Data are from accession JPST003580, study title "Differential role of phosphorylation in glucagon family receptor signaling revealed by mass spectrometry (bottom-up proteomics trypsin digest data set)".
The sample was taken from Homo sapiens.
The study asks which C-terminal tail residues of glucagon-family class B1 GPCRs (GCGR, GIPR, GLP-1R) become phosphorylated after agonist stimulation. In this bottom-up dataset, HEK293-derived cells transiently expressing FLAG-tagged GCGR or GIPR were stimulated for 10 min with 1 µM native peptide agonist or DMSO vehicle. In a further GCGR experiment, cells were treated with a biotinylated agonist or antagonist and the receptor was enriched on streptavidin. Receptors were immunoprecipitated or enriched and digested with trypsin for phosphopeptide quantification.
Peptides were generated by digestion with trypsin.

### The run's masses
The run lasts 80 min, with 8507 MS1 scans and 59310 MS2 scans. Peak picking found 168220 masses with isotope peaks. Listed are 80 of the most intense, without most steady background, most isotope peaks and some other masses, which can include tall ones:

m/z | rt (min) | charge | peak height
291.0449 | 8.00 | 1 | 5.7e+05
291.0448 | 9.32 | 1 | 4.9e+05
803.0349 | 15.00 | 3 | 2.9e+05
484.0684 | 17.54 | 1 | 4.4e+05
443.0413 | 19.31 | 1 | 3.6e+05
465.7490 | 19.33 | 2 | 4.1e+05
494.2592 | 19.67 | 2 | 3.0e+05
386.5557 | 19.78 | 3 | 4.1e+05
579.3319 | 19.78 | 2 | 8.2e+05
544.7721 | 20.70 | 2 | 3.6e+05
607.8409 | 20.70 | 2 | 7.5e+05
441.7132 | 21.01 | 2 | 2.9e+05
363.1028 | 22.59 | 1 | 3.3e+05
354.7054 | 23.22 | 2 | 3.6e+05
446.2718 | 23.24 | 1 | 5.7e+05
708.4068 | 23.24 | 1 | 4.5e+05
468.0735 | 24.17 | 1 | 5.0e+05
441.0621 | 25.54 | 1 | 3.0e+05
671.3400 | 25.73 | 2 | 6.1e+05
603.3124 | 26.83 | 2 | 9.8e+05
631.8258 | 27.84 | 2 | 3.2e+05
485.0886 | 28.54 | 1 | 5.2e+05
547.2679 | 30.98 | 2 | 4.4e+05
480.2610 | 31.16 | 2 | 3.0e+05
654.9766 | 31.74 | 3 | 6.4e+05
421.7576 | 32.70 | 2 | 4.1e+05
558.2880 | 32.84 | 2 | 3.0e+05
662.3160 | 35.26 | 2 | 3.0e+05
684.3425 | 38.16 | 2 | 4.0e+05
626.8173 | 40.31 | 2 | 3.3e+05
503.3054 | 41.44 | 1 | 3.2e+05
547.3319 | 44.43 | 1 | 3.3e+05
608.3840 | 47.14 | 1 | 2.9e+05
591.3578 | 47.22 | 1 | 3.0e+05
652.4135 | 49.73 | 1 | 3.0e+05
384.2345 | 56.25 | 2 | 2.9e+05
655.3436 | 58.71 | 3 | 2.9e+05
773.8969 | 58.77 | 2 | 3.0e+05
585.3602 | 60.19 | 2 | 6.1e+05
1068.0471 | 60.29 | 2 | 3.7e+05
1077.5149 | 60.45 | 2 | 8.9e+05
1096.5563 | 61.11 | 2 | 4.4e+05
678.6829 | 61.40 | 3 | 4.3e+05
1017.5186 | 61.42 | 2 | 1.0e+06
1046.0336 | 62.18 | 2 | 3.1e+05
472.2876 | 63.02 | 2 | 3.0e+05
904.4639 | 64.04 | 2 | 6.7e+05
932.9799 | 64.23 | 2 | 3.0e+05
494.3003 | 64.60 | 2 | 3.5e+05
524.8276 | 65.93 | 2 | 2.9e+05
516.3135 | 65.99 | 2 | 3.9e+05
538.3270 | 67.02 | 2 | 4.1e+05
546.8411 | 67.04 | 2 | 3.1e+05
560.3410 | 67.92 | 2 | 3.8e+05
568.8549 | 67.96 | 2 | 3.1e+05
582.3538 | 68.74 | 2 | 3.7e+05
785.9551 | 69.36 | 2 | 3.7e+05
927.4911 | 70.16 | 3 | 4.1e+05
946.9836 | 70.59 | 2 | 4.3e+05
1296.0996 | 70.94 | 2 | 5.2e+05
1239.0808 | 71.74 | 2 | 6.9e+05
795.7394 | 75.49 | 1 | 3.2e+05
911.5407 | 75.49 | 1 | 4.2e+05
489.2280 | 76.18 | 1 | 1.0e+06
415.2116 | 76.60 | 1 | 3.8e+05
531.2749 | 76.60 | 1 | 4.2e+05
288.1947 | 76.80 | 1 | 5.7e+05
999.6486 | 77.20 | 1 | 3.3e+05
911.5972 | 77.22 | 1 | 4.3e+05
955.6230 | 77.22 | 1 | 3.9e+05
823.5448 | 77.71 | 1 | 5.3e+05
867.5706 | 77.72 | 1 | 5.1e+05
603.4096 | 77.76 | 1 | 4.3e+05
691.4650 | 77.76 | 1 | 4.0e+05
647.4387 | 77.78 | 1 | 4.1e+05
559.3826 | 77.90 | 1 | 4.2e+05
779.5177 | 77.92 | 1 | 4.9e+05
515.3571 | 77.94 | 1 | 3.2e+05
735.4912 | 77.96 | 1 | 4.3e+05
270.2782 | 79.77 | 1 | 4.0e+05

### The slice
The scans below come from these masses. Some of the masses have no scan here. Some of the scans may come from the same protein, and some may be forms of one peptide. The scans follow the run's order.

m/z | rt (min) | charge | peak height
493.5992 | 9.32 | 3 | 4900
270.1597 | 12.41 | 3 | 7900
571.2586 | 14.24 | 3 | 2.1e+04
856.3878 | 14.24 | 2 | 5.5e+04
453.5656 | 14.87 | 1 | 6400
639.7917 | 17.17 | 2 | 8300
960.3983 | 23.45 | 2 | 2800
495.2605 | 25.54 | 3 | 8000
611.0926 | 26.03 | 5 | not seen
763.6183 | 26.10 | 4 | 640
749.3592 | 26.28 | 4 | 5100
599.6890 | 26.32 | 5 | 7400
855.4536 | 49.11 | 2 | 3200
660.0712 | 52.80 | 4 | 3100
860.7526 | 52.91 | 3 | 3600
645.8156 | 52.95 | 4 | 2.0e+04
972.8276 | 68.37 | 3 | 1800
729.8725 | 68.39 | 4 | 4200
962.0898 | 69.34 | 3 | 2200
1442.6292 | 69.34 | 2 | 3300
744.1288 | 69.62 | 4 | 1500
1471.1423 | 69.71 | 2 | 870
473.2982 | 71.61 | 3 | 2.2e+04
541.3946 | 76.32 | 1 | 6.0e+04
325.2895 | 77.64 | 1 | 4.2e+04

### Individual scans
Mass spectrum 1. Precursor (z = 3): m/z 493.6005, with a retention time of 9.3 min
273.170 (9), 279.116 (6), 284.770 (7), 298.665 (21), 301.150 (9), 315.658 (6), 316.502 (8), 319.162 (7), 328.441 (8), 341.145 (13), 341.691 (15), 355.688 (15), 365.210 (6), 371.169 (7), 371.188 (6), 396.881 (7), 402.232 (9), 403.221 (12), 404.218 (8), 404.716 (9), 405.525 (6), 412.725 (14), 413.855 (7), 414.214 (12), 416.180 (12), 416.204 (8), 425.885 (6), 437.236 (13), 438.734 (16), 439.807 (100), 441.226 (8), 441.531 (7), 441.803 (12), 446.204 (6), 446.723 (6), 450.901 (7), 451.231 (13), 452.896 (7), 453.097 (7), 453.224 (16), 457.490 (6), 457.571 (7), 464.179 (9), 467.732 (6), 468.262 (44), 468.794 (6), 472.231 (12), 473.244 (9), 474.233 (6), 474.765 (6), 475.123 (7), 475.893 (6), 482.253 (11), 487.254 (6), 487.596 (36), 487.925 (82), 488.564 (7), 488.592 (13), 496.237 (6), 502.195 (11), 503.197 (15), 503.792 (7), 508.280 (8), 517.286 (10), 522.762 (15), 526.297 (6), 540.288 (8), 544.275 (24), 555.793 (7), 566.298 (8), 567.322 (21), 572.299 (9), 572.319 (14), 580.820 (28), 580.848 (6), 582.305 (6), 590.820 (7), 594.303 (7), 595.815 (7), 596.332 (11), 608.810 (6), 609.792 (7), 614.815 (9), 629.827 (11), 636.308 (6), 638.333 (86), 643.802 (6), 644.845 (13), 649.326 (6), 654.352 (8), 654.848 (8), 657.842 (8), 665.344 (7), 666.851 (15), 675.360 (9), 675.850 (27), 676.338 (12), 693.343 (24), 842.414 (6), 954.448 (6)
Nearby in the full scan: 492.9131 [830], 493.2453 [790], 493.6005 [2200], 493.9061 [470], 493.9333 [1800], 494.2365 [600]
Likeliest peptide: [Carbamidomethyl]-RRPENPKPQDGK, 40% or RRPE[Carbamidomethyl]NPKPQDGK, 10% or another sequence or form, 50%
Too few site-determining ions to place the modification firmly.
Explained peaks for the leading candidate: y3 319.162, y5 544.275, b4 596.332, b4^2 298.665, b5^2 355.688, b6^2 404.218, b7^2 468.262, b9^2 580.820, b10^2 638.333, b11^2 666.851, y3-H2O 301.150, y6-H2O 654.352, b5-NH3 693.343, b8-NH3^2 508.280, b9-NH3^2 572.299, b10-NH3^2 629.827, b11-H2O^2 657.842, precursor-H2O^3 487.596, precursor-NH3^3 487.925, int(PEN) 341.145, int(PENPK) 566.298

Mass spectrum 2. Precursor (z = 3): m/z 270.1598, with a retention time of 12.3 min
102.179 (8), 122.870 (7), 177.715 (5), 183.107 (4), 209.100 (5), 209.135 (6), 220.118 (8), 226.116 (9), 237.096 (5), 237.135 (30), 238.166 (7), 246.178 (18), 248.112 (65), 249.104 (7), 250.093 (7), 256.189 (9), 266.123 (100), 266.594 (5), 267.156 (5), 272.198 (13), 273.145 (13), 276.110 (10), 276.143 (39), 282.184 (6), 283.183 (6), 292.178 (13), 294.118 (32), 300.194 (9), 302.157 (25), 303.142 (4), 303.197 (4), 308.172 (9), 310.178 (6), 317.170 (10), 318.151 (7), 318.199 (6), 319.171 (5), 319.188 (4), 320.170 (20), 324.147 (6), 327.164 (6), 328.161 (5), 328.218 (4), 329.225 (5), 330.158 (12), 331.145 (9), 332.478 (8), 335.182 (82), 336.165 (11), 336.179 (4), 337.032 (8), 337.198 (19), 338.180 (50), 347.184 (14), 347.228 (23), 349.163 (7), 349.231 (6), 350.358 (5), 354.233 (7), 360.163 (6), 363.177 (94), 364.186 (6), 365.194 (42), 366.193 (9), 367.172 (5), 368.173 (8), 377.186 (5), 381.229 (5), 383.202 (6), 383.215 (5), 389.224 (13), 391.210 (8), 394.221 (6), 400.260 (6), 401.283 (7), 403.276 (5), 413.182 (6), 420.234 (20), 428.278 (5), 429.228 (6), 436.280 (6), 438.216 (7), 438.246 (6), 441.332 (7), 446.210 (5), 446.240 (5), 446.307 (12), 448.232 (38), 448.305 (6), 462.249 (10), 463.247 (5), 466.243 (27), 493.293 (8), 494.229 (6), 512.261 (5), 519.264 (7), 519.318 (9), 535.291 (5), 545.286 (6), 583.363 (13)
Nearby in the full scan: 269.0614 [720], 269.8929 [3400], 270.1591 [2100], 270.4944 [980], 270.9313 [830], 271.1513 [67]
Likeliest peptide: PGAHVTVK, 70% or another sequence or form, 30%
Explained peaks: y2 246.178, y3 347.228, y5 583.363, y5^2 292.178, b3 226.116, b4 363.177, b5 462.249, y3-H2O 329.225, y6-NH3^2 319.188, b6-H2O 545.286, b6-H2O^2 273.145, a4 335.182

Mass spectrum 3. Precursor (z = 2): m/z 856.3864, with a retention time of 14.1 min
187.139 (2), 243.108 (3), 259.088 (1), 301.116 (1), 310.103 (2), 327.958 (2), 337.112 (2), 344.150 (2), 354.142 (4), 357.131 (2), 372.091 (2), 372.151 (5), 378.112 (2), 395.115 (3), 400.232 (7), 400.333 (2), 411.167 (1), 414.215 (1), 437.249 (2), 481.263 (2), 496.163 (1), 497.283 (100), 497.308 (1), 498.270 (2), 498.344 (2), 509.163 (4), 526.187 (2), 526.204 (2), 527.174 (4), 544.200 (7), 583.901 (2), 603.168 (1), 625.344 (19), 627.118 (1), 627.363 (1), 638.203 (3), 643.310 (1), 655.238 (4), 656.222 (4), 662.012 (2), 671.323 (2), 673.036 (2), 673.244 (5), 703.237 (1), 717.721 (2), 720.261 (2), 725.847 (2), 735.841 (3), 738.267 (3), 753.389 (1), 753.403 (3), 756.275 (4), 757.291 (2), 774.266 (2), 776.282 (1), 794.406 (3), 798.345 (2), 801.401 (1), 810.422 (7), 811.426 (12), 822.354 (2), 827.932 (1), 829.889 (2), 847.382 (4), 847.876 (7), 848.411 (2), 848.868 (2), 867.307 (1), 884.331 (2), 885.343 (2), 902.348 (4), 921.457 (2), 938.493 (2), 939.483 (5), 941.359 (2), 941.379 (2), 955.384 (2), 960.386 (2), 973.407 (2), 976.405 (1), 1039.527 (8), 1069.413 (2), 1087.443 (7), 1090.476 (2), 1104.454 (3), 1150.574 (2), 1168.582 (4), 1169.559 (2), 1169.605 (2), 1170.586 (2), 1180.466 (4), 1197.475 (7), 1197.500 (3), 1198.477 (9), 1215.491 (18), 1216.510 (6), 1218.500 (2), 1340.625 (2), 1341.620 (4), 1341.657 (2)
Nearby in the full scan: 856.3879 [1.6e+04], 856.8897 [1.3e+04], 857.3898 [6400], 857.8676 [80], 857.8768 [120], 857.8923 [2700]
Likeliest peptide: ENQGDETQGQQPPQR, 99%
Explained peaks: y3 400.232, y4 497.283, y5 625.344, y6 753.403, y7 810.422, y8 938.493, y9 1039.527, y10 1168.582, y12 1340.625, b3 372.151, b5 544.200, b6 673.244, b8 902.348, b10 1087.443, b11 1215.491, y8-NH3 921.457, y10-H2O 1150.574, y13-H2O^2 725.847, b3-H2O 354.142, b4-H2O 411.167, b5-H2O 526.187, b5-NH3 527.174, b6-H2O 655.238, b6-NH3 656.222, b7-H2O 756.275, b8-H2O 884.331, b9-H2O 941.359, b10-H2O 1069.413, b11-H2O 1197.475, b11-NH3 1198.477, precursor-H2O^2 847.382, precursor-NH3^2 847.876, int(NQ) 243.108, int(QGD) 301.116

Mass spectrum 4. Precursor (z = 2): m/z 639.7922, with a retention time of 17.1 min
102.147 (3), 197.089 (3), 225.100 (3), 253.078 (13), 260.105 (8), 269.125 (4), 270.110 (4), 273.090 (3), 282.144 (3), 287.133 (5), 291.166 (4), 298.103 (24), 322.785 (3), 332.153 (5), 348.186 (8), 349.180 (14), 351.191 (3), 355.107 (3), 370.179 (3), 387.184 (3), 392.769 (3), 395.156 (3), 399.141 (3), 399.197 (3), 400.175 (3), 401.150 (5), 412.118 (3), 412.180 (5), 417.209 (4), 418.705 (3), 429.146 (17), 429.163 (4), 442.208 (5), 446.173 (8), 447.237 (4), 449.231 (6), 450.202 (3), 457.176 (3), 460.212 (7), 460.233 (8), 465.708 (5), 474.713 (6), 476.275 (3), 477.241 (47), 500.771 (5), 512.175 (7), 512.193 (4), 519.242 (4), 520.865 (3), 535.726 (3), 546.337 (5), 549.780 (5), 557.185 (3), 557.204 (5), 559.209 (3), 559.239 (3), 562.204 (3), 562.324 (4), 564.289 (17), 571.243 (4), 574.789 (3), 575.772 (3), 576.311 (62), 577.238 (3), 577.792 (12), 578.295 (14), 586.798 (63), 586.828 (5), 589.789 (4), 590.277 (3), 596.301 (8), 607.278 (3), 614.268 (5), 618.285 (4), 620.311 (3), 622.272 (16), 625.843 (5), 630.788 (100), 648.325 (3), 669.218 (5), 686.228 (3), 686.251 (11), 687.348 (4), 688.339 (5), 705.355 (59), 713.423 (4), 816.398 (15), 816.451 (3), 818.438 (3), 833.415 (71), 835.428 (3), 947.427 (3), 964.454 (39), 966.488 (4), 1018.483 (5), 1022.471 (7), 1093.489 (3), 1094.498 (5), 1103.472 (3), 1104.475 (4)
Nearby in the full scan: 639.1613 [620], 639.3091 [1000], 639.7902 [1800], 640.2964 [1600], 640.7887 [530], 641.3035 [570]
Likeliest peptide: [Carbamidomethyl]-QEMQEVQSSR, 65% or QE[Carbamidomethyl]MQEVQSSR, 10% or another sequence or form, 25%
Too few site-determining ions to place the modification firmly.
Explained peaks for the leading candidate: y3 349.180, y4 477.241, y5 576.311, y6 705.355, y7 833.415, y7^2 417.209, y8 964.454, y9 1093.489, b3 446.173, b9 1104.475, y3-NH3 332.153, y4-NH3 460.212, y6-H2O 687.348, y6-NH3 688.339, y7-NH3 816.398, y8-NH3 947.427, b2-NH3 298.103, b3-NH3 429.146, b4-NH3 557.204, b5-NH3 686.251, a2 287.133, precursor-H2O^2 630.788, int(MQ) 260.105, y9 iso1 1094.498

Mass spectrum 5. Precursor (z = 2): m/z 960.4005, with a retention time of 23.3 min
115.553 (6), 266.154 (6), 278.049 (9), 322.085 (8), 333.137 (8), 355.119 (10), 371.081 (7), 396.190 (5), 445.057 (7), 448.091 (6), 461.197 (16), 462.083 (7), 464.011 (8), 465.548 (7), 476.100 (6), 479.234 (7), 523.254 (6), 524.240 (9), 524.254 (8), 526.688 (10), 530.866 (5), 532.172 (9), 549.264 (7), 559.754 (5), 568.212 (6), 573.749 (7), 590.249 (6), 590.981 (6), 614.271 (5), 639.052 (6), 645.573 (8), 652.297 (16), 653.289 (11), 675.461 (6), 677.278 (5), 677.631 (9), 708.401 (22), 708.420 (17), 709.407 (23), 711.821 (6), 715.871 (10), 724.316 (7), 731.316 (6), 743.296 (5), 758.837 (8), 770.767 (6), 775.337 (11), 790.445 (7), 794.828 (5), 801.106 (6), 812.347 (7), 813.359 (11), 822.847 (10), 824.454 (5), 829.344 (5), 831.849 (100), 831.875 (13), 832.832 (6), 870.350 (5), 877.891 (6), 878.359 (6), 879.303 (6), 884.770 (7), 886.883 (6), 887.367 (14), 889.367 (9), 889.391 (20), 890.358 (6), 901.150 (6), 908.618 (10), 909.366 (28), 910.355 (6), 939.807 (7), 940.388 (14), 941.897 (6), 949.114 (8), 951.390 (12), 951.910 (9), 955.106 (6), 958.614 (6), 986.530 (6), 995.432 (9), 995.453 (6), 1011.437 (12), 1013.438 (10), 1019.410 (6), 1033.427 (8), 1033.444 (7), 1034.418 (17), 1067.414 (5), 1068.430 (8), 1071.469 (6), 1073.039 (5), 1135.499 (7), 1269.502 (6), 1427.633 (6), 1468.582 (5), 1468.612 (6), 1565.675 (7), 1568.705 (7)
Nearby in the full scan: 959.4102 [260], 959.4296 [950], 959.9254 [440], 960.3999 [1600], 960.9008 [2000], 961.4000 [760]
Likeliest peptide: AADPPAENSSAPEAEQGGAE + a sodium ion in place of a proton (+21.982 Da) (site open), 40% or another sequence or form, 60%
Explained peaks: y4 355.119, y9 909.366, y11 1067.414, y15 1468.582, b6 523.254, b7 652.297, b10 940.388, b11 1011.437, b16 1565.675, precursor-H2O^2 951.390

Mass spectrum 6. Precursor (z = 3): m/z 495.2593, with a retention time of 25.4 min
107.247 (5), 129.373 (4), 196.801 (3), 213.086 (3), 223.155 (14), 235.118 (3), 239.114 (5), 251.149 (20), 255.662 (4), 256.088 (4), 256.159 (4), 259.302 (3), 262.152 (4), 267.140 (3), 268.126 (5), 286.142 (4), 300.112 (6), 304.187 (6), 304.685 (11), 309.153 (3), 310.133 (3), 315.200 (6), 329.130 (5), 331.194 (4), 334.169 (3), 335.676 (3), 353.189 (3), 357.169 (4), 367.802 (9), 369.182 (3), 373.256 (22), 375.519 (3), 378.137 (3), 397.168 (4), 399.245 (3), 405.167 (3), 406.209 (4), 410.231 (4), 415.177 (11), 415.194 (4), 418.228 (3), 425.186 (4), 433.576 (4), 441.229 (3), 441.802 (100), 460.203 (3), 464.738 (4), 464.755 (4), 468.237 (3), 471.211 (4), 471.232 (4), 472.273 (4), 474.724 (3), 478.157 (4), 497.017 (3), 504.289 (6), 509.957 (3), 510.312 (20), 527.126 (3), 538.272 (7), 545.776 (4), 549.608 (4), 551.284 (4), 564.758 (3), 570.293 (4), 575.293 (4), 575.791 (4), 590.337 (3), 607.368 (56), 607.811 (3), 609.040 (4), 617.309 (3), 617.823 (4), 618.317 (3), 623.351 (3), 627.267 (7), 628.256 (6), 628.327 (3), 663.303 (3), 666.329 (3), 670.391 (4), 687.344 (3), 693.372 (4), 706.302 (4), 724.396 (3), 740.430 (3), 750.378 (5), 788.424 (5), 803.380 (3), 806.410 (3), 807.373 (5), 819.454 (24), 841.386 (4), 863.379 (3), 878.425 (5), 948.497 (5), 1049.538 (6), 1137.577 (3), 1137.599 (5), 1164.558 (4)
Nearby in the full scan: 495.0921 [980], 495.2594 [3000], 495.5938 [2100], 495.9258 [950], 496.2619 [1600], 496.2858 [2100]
Likeliest peptide: HLPSTEPDPHVVR, 99%
Explained peaks: y3 373.256, y4 510.312, y4^2 255.662, y5 607.368, y5^2 304.187, y7 819.454, y7^2 410.231, y8 948.497, y9 1049.538, y11^2 617.309, b2 251.149, y5-NH3 590.337, y6-NH3^2 353.189, a2 223.155, int(PST) 286.142, int(PSTEPD) 627.267

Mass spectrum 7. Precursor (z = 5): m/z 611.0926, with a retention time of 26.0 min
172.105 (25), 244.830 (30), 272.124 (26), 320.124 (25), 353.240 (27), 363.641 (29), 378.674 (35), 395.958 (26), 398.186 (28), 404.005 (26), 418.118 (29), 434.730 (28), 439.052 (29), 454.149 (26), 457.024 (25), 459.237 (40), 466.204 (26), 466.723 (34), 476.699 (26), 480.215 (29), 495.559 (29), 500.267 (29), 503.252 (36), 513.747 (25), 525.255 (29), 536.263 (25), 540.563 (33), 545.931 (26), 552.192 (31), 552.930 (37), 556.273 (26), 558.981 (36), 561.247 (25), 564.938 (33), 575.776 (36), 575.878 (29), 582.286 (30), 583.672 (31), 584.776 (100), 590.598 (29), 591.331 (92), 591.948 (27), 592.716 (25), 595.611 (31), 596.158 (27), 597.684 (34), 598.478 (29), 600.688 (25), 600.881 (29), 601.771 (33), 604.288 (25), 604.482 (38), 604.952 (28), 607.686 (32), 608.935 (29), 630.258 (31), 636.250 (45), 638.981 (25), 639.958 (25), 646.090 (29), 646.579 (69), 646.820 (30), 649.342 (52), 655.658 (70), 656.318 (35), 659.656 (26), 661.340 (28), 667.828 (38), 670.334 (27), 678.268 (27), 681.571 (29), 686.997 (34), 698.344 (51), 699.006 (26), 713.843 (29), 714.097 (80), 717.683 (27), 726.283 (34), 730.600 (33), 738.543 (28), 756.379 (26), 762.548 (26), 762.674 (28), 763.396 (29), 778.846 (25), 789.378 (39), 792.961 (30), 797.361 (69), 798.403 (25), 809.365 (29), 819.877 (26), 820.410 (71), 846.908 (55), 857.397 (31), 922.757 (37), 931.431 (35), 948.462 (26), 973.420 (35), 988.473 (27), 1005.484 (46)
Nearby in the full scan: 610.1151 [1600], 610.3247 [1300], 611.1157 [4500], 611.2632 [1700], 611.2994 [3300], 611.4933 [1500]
Likeliest peptide: NSSYVHGGVDASGKPQEAVYGQNDIH[Carbamidomethyl]HK, 20% or NSSYVHGGVDASGKPQEAVYGQNDIHH[Carbamidomethyl]K, 20% or another sequence or form, 60%
Too few site-determining ions to place the modification firmly.
Explained peaks for the leading candidate: y4 591.331, y6 820.410, y7 948.462, y8 1005.484, y8^2 503.252, y9^2 584.776, y14^2 846.908, y14^3 564.938, y17^3 655.658, y19^3 717.683, b17^2 857.397, b18^3 595.611, y7-NH3 931.431, y8-NH3 988.473, y9-H2O^2 575.776, y13-H2O^2 789.378, precursor-NH3^5 607.686, int(GVD) 272.124

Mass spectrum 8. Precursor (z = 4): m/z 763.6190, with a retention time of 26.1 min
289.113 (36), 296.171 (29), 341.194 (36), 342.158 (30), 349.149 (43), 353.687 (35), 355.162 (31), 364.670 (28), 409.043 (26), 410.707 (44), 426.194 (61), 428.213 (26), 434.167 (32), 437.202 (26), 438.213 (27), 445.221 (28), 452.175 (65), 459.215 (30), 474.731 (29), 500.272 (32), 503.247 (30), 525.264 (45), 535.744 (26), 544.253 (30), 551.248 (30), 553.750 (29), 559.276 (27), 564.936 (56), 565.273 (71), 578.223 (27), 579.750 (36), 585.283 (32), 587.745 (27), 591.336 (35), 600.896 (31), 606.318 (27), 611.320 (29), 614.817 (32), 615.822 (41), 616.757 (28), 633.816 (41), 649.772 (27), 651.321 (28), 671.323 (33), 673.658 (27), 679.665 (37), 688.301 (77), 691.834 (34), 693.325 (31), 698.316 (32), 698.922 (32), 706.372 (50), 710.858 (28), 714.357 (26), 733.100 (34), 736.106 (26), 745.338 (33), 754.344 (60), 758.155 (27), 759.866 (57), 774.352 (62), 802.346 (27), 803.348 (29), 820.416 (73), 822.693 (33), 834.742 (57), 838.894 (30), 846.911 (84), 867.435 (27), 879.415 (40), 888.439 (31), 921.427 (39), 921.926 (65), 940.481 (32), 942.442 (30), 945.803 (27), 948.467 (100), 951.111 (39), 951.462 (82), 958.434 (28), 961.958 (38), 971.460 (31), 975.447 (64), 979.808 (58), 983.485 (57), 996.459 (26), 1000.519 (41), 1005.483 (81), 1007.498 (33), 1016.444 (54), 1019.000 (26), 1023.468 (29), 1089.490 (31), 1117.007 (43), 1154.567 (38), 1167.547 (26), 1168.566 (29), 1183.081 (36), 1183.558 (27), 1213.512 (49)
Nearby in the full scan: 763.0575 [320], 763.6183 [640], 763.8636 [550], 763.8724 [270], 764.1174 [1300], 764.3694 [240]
Likeliest peptide: NSSYVHGGVDASGKPQEAVYGQNDIHH[Carbamidomethyl]K, 65% or NSSYVHGGVDASGKPQEAVYGQNDIH[Carbamidomethyl]HK, 10% or another sequence or form, 25%
Too few site-determining ions to place the modification firmly.
Explained peaks for the leading candidate: y2 341.194, y4 591.336, y4^2 296.171, y5 706.372, y5^2 353.687, y6 820.416, y6^2 410.707, y7 948.467, y7^2 474.731, y8 1005.483, y8^2 503.247, y9 1168.566, y14^2 846.911, y14^3 564.936, y24^3 867.435, y27^3 979.808, b3 289.113, b4 452.175, b5 551.248, b6 688.301, b7 745.338, b8 802.346, b10 1016.444, b11^2 544.253, b19^2 942.442, b4-H2O 434.167, b13-H2O 1213.512, b14-H2O^2 671.323, a8 774.352, int(YGQ) 349.149, int(PQE) 355.162, int(QEAV) 428.213, int(SSYV) 437.202, int(PQEAV) 525.264, y14^3 iso1 565.273

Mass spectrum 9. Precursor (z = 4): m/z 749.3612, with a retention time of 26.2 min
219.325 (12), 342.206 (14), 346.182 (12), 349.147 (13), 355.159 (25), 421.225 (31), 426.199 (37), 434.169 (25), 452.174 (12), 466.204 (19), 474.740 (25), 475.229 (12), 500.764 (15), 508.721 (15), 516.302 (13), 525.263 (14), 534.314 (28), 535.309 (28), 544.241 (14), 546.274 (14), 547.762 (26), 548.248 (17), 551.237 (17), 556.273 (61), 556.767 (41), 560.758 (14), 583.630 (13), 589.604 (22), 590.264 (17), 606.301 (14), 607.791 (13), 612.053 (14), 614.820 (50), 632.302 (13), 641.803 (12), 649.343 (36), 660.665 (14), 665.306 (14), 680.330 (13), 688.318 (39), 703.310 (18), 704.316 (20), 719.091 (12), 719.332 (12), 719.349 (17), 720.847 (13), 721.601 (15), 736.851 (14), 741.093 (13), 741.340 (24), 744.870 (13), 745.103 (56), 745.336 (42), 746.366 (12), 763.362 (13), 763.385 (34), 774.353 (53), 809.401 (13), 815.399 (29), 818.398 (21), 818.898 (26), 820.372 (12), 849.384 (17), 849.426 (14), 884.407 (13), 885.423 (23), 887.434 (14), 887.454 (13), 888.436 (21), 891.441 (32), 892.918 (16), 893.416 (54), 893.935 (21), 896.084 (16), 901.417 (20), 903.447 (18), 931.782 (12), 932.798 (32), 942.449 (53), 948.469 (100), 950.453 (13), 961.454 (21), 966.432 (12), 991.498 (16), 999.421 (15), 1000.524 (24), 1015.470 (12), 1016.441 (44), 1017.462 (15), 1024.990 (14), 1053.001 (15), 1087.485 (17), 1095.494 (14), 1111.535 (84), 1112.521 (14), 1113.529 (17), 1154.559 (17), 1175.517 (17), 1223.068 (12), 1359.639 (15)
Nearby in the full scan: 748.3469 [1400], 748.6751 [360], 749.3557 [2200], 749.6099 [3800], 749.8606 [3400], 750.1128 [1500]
Likeliest peptide: NSSYVHGGVDASGKPQEAVYGQNDIHHK, 99%
Explained peaks: y3 421.225, y4 534.314, y5 649.343, y6 763.385, y7 891.441, y8 948.469, y8^2 474.740, y9 1111.535, y9^2 556.273, y14^2 818.398, y23^3 815.399, y26^3 931.782, y27^4 720.847, b4 452.174, b5 551.237, b6 688.318, b7 745.336, b9 901.417, b10 1016.441, b10^2 508.721, b11 1087.485, b11^2 544.241, b14 1359.639, b14^2 680.330, b18^2 892.918, b19^2 942.449, y4-H2O 516.302, y6-NH3 746.366, y9-NH3^2 547.762, y14-H2O^2 809.401, b4-H2O 434.169, b9-NH3 884.407, b10-NH3 999.421, b20-NH3^2 1015.470, precursor-NH3^4 745.103, int(PQE) 355.159, int(PQEA) 426.199, y14^2 iso1 818.898

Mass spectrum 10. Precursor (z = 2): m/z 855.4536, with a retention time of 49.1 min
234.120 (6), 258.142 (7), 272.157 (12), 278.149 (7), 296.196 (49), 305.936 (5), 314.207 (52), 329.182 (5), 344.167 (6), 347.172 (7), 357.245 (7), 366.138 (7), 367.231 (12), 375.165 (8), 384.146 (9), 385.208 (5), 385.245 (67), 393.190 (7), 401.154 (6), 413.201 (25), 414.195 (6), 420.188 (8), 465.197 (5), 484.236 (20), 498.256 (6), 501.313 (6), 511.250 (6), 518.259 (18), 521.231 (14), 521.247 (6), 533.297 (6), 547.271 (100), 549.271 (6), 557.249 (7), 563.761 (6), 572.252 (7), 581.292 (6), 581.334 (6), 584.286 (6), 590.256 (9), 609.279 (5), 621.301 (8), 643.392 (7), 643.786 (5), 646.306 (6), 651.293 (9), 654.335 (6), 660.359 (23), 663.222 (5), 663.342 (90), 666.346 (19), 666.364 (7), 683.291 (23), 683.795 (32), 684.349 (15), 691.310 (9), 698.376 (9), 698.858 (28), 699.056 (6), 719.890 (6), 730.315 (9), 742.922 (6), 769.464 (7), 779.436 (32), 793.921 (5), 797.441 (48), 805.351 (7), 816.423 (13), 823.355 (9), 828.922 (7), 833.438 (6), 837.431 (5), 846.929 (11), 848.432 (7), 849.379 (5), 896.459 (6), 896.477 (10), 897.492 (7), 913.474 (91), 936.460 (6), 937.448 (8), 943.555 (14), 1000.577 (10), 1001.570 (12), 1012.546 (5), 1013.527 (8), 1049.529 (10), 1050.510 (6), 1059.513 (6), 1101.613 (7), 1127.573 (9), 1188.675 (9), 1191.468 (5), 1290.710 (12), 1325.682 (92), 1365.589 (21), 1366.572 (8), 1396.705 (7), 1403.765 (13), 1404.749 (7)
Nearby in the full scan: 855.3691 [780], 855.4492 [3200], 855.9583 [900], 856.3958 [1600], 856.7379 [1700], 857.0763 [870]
Likeliest peptide: TLGLFQHHDAITGTAK, 90%
Explained peaks: y9 913.474, y12 1325.682, y12^2 663.342, y13^2 719.890, b3 272.157, b4 385.245, b6 660.359, b7 797.441, b9 1049.529, y7-H2O 643.392, y9-NH3 896.459, y11-NH3^2 581.292, y12-H2O^2 654.335, b4-H2O 367.231, b7-H2O 779.436, precursor-NH3^2 846.929

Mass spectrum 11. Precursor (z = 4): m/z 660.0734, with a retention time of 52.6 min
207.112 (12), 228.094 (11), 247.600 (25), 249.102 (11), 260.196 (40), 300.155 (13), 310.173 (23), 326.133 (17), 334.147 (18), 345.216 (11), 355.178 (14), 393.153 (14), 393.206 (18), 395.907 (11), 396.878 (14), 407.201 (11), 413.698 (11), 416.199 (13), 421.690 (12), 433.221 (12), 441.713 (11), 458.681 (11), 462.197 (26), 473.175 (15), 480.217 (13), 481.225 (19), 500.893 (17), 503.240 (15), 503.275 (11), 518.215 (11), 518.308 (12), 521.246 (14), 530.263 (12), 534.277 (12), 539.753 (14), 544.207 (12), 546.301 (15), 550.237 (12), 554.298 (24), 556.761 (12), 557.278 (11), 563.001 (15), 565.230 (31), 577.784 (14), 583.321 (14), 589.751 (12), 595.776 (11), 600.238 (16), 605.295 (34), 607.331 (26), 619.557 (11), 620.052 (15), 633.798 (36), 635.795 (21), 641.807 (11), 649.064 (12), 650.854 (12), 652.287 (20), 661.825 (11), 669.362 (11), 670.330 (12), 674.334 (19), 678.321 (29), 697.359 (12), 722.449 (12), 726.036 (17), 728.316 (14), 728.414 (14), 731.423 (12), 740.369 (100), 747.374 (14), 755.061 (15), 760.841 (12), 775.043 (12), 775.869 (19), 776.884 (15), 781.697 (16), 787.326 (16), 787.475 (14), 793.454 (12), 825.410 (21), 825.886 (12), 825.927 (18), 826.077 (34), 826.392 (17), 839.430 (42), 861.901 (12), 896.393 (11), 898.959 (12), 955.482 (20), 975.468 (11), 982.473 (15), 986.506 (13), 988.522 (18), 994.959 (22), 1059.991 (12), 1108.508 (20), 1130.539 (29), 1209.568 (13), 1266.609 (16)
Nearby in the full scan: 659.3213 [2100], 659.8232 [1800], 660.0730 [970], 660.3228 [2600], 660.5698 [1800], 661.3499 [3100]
Likeliest peptide: no reliable match

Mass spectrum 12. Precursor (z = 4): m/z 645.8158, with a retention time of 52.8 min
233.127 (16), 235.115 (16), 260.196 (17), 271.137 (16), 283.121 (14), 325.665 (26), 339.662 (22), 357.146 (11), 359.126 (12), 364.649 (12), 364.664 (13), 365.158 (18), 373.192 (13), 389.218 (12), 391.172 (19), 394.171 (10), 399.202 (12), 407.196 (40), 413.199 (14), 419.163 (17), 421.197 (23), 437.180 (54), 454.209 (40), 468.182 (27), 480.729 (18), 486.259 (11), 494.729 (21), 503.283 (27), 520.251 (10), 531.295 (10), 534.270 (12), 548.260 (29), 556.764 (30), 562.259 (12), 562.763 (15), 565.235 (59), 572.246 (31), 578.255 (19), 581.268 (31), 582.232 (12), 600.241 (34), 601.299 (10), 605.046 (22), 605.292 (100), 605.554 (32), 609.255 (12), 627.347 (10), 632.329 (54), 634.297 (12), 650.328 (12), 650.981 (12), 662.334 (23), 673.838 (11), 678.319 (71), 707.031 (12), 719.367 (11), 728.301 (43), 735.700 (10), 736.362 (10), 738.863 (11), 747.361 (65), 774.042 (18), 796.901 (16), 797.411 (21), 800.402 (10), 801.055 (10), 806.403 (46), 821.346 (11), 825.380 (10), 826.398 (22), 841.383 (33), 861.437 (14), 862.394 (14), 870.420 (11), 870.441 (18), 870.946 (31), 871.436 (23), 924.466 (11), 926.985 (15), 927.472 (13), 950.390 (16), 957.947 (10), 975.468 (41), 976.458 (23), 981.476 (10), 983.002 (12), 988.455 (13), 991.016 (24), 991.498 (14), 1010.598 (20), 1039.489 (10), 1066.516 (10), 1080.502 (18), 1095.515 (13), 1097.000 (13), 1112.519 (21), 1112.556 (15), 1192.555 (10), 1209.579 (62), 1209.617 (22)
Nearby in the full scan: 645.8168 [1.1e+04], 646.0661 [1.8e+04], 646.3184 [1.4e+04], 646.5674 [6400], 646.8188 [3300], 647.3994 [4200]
Likeliest peptide: YPDSHQLFVGNLPHDIDENELK, 99%
Explained peaks: y2 260.196, y4 503.283, y5 632.329, y6 747.361, y8 975.468, y9 1112.519, y9^2 556.764, y10 1209.579, y10^2 605.292, y14^2 796.901, y15^2 870.441, y16^2 926.985, y17^2 991.016, y19^3 735.700, y20^3 774.042, y21^3 806.403, y21^4 605.046, b5 600.241, b6 728.301, b6^2 364.649, b7 841.383, b7^2 421.197, b8 988.455, b8^2 494.729, b18^2 1039.489, y4-NH3 486.259, y9-NH3 1095.515, y9-NH3^2 548.260, y10-NH3 1192.555, y13-NH3^2 738.863, y15-H2O^2 861.437, b5-H2O 582.232, a2 233.127, a5 572.246, int(QLF) 389.218, int(PDSH) 437.180, int(DSHQ) 468.182, int(PDSHQ) 565.235, int(PHDID) 578.255, int(PDSHQL) 678.319, y15^2 iso1 870.946

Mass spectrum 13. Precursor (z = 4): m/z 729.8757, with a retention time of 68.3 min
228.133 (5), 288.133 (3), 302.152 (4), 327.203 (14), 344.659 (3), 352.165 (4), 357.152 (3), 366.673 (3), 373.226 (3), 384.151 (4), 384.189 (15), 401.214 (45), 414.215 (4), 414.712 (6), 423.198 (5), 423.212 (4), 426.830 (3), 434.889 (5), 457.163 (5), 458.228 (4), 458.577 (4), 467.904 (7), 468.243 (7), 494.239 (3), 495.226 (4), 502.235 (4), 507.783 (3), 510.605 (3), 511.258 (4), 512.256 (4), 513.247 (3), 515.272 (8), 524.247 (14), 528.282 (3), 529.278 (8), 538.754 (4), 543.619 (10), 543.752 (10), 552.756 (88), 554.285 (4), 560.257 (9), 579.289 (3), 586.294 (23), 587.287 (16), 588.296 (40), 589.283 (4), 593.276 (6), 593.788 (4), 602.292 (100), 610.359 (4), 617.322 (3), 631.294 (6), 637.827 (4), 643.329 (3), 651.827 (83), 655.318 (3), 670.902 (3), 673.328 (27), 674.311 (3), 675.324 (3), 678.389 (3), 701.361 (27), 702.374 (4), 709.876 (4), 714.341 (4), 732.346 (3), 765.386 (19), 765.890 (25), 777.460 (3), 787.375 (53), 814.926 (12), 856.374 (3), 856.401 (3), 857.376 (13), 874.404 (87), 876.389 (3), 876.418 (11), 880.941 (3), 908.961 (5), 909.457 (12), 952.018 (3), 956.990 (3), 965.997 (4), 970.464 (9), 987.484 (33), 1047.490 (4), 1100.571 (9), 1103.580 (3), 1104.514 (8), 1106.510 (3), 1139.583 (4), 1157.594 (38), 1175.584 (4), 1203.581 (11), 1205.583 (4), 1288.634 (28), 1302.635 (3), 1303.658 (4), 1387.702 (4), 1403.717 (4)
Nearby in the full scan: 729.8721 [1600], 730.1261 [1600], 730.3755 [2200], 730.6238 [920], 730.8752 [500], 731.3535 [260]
Likeliest peptide: HVDAHATLSDGVVVQVMGLLSNSGQPER, 99%
Explained peaks: y3 401.214, y4 529.278, y5 586.294, y6 673.328, y7 787.375, y8 874.404, y9 987.484, y9^2 494.239, y10 1100.571, y11 1157.594, y11^2 579.289, y12 1288.634, y13 1387.702, b3 352.165, b4 423.198, b5 560.257, b6 631.294, b7 732.346, b7^2 366.673, b8^2 423.212, b10 1047.490, b10^2 524.247, b11 1104.514, b11^2 552.756, b12 1203.581, b12^2 602.292, b13 1302.635, b13^2 651.827, b13^3 434.889, b14^2 701.361, b14^3 467.904, b15^2 765.386, b15^3 510.605, b16^2 814.926, b16^3 543.619, b17^3 587.287, b18^2 908.961, y3-NH3 384.189, y4-H2O 511.258, y4-NH3 512.256, y6-H2O 655.318, y8-H2O 856.401, y8-NH3 857.376, y9-NH3 970.464, y11-H2O 1139.583, b7-H2O 714.341, b8-H2O^2 414.215, b11-H2O^2 543.752, b12-H2O^2 593.276, b19-NH3^2 956.990, a12 1175.584, int(VQ) 228.133, int(MGL) 302.152, int(VVQ) 327.203, b14^3 iso1 468.243, b15^2 iso1 765.890

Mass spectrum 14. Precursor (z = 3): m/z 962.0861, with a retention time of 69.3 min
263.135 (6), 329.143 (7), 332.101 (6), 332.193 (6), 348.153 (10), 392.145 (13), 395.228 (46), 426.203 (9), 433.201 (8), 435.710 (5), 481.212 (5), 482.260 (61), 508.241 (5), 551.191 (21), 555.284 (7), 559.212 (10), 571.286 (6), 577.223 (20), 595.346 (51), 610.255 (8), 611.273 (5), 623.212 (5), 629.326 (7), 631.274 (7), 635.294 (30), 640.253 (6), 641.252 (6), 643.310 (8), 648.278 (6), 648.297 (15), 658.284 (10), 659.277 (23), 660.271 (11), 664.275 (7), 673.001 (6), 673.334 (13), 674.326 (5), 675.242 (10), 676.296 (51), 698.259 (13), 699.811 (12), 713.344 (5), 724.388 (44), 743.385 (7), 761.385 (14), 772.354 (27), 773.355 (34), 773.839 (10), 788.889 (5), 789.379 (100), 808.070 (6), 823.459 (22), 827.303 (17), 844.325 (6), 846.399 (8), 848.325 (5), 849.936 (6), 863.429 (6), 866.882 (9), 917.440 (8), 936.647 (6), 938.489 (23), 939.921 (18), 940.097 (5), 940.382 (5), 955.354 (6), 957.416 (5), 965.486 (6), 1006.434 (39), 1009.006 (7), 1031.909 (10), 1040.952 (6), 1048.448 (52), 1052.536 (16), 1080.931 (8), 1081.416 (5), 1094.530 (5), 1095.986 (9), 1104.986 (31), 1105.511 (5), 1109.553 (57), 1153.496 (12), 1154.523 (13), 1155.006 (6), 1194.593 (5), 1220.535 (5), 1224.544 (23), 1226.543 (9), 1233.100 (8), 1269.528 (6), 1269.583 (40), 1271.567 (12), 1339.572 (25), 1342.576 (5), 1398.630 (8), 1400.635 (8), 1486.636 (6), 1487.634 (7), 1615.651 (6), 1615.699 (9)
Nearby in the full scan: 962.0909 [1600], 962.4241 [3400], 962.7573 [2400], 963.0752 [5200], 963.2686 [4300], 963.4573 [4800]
Likeliest peptide: FAENDVIGC[Carbamidomethyl]FADFEC[Carbamidomethyl]GNDVELSFTK, 99%
Explained peaks: y3 395.228, y4 482.260, y5 595.346, y6 724.388, y7 823.459, y8 938.489, y9 1052.536, y10 1109.553, y10^2 555.284, y11 1269.583, y11^2 635.294, y12 1398.630, y12^2 699.811, y13^2 773.355, y16^2 939.921, y18^2 1048.448, y19^2 1104.986, y20^2 1154.523, b3 348.153, b5 577.223, b6 676.296, b7 789.379, b8 846.399, b9 1006.434, b10 1153.496, b11 1224.544, b12 1339.572, b13 1486.636, b14 1615.651, y19-H2O^2 1095.986, b5-H2O 559.212, b6-H2O 658.284, b6-NH3 659.277, b7-NH3 772.354, a6 648.297, a7 761.385, int(C[Carbamidomethyl]GN) 332.101, int(DFE) 392.145, int(FADF) 481.212, b13 iso1 1487.634

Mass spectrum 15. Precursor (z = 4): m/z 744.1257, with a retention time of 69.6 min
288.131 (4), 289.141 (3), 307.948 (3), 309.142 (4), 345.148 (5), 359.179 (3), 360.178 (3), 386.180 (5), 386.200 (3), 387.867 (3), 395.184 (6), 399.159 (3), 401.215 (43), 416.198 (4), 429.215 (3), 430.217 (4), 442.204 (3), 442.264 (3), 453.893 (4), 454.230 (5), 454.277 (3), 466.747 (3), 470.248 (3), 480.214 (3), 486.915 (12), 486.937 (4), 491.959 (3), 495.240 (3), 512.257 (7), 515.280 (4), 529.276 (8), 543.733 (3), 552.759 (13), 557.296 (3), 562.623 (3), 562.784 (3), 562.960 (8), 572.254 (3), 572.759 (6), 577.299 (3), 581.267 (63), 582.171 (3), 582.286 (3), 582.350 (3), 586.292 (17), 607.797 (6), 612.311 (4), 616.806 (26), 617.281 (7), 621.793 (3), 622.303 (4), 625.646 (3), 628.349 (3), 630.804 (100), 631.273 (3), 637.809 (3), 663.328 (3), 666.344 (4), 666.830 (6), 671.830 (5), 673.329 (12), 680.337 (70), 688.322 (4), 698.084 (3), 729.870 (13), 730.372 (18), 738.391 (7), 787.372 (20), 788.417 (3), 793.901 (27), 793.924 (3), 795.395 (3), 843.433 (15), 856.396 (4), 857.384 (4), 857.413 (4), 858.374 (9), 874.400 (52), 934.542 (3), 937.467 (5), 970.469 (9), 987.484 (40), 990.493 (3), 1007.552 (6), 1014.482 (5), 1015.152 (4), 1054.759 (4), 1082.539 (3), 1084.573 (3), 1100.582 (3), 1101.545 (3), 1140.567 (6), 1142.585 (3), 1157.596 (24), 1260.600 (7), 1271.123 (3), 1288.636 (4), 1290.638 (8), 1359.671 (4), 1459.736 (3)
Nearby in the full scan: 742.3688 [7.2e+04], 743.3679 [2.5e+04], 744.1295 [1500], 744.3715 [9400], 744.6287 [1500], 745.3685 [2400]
Likeliest peptide: [Carbamidomethyl]-HVDAHATLSDGVVVQVMGLLSNSGQPER, 45% or H[Carbamidomethyl]VDAHATLSDGVVVQVMGLLSNSGQPER, 15% or HVDAH[Carbamidomethyl]ATLSDGVVVQVMGLLSNSGQPER, 5% or another sequence or form, 35%
Too few site-determining ions to place the modification firmly.
Explained peaks for the leading candidate: y3 401.215, y4 529.276, y5 586.292, y6 673.329, y7 787.372, y8 874.400, y9 987.484, y10 1100.582, y11 1157.596, y12 1288.636, b4 480.214, b5 617.281, b5^2 309.142, b6 688.322, b7^2 395.184, b9^2 495.240, b10^2 552.759, b11^2 581.267, b12 1260.600, b12^2 630.804, b13 1359.671, b13^2 680.337, b13^3 453.893, b14^2 729.870, b14^3 486.915, b15^2 793.901, b16^2 843.433, b16^3 562.623, b18^2 937.467, y8-H2O 856.396, y8-NH3 857.384, y9-NH3 970.469, y11-NH3 1140.567, y21-NH3^2 1084.573, b7-H2O^2 386.180, b11-H2O^2 572.254, b12-H2O^2 621.793, b22-NH3^2 1142.585, int(QVMG) 416.198, b13^3 iso1 454.230, b14^2 iso1 730.372

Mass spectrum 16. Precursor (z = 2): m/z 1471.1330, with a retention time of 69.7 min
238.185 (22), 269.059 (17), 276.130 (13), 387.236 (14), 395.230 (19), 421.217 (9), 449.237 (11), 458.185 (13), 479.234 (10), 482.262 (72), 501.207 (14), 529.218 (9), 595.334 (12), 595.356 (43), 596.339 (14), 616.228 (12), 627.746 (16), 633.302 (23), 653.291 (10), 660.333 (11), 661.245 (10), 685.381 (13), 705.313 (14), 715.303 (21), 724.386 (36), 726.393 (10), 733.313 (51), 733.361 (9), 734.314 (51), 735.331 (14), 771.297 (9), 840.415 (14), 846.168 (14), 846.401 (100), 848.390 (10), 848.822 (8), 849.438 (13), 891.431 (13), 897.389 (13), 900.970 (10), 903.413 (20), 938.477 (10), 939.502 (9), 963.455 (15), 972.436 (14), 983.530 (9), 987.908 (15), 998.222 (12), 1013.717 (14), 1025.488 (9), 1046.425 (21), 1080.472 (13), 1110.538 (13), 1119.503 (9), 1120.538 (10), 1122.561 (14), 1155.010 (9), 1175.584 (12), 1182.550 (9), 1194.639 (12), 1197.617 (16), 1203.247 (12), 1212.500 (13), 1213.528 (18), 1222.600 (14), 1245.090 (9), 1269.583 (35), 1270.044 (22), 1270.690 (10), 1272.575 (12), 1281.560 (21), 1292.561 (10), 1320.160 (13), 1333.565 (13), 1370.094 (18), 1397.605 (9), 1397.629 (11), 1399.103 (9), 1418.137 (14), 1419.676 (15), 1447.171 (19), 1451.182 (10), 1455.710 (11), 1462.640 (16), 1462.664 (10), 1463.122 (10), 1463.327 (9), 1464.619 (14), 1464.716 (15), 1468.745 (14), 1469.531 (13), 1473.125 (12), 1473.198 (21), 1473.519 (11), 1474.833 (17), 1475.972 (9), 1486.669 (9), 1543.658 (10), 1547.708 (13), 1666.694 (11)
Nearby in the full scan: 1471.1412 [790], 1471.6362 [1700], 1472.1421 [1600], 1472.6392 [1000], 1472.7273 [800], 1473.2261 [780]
Against scan 14, this peptide measures about 57.01 Da heavier. Shared peaks include scan 14's y3, y4, y5, y6, y8 and y11. Moved by the same mass: scan 14's b6 to 733.313, b7 to 846.401, b8 to 903.413, b11 to 1281.560, b13 to 1543.658.
Likeliest peptide: [Carbamidomethyl]-FAENDVIGC[Carbamidomethyl]FADFEC[Carbamidomethyl]GNDVELSFTK, 60% or another sequence or form, 40%
Explained peaks: y3 395.230, y4 482.262, y5 595.334, y6 724.386, y8 938.477, y11 1269.583, y23^2 1333.565, b2 276.130, b6 733.313, b7 846.401, b8 903.413, b11 1281.560, b13 1543.658, b4-H2O 501.207, b5-H2O 616.228, b6-H2O 715.303, b9-NH3 1046.425, precursor-NH3^2 1462.640, int(LSFT) 449.237, int(ENDV) 458.185

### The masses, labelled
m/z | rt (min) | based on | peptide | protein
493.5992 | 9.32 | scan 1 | [Carbamidomethyl]-RRPENPKPQDGK (only a guess) | YBX1, if the peptide is right
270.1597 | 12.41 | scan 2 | PGAHVTVK (uncertain) | HNRNPA2B1, if the peptide is right
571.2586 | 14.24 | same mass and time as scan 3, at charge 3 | ENQGDETQGQQPPQR | YBX1
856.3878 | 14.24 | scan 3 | ENQGDETQGQQPPQR | YBX1
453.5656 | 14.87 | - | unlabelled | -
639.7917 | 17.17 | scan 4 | [Carbamidomethyl]-QEMQEVQSSR (uncertain) | HNRNPA2B1, if the peptide is right
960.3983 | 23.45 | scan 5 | AADPPAENSSAPEAEQGGAE with a sodium ion in place of a proton (+21.982 Da) (unlocalised) (only a guess) | YBX1, if the peptide is right
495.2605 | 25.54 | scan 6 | HLPSTEPDPHVVR | HNRNPUL1
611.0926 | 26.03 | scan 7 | NSSYVHGGVDASGKPQEAVYGQNDIH[Carbamidomethyl]HK (only a guess) | G3BP2, if the peptide is right
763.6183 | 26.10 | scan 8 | NSSYVHGGVDASGKPQEAVYGQNDIHH[Carbamidomethyl]K (uncertain) | G3BP2, if the peptide is right
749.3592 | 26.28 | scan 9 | NSSYVHGGVDASGKPQEAVYGQNDIHHK | G3BP2
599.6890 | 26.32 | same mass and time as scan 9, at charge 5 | NSSYVHGGVDASGKPQEAVYGQNDIHHK | G3BP2
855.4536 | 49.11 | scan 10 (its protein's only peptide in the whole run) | TLGLFQHHDAITGTAK | MAN2A2 (rests on one peptide)
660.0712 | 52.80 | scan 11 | unlabelled | -
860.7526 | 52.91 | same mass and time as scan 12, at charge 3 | YPDSHQLFVGNLPHDIDENELK | G3BP2
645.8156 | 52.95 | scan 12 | YPDSHQLFVGNLPHDIDENELK | G3BP2
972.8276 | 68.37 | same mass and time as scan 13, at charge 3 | HVDAHATLSDGVVVQVMGLLSNSGQPER | G3BP2
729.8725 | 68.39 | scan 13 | HVDAHATLSDGVVVQVMGLLSNSGQPER | G3BP2
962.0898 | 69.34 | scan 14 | FAENDVIGC[Carbamidomethyl]FADFEC[Carbamidomethyl]GNDVELSFTK | HNRNPUL1
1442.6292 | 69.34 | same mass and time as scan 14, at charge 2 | FAENDVIGC[Carbamidomethyl]FADFEC[Carbamidomethyl]GNDVELSFTK | HNRNPUL1
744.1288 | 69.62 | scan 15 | [Carbamidomethyl]-HVDAHATLSDGVVVQVMGLLSNSGQPER (only a guess) | G3BP2, if the peptide is right
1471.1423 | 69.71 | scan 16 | [Carbamidomethyl]-FAENDVIGC[Carbamidomethyl]FADFEC[Carbamidomethyl]GNDVELSFTK (uncertain) | HNRNPUL1, if the peptide is right
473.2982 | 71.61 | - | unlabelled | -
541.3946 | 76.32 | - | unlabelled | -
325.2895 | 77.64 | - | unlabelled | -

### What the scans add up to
- Scans 6 and 14: 2 peptides of Heterogeneous nuclear ribonucleoprotein U-like protein 1 (HNRNPUL1, Q9BUJ2). These scans cover residues 271-283 and 323-347 of its 856 residues. Scan 16 may belong here too.
- Scans 9, 12 and 13: 3 peptides of Ras GTPase-activating protein-binding protein 2 (G3BP2, Q9UN86). These scans cover residues 37-64, 79-106 and 327-348 of its 482 residues. Scans 7, 8 and 15 may belong here too.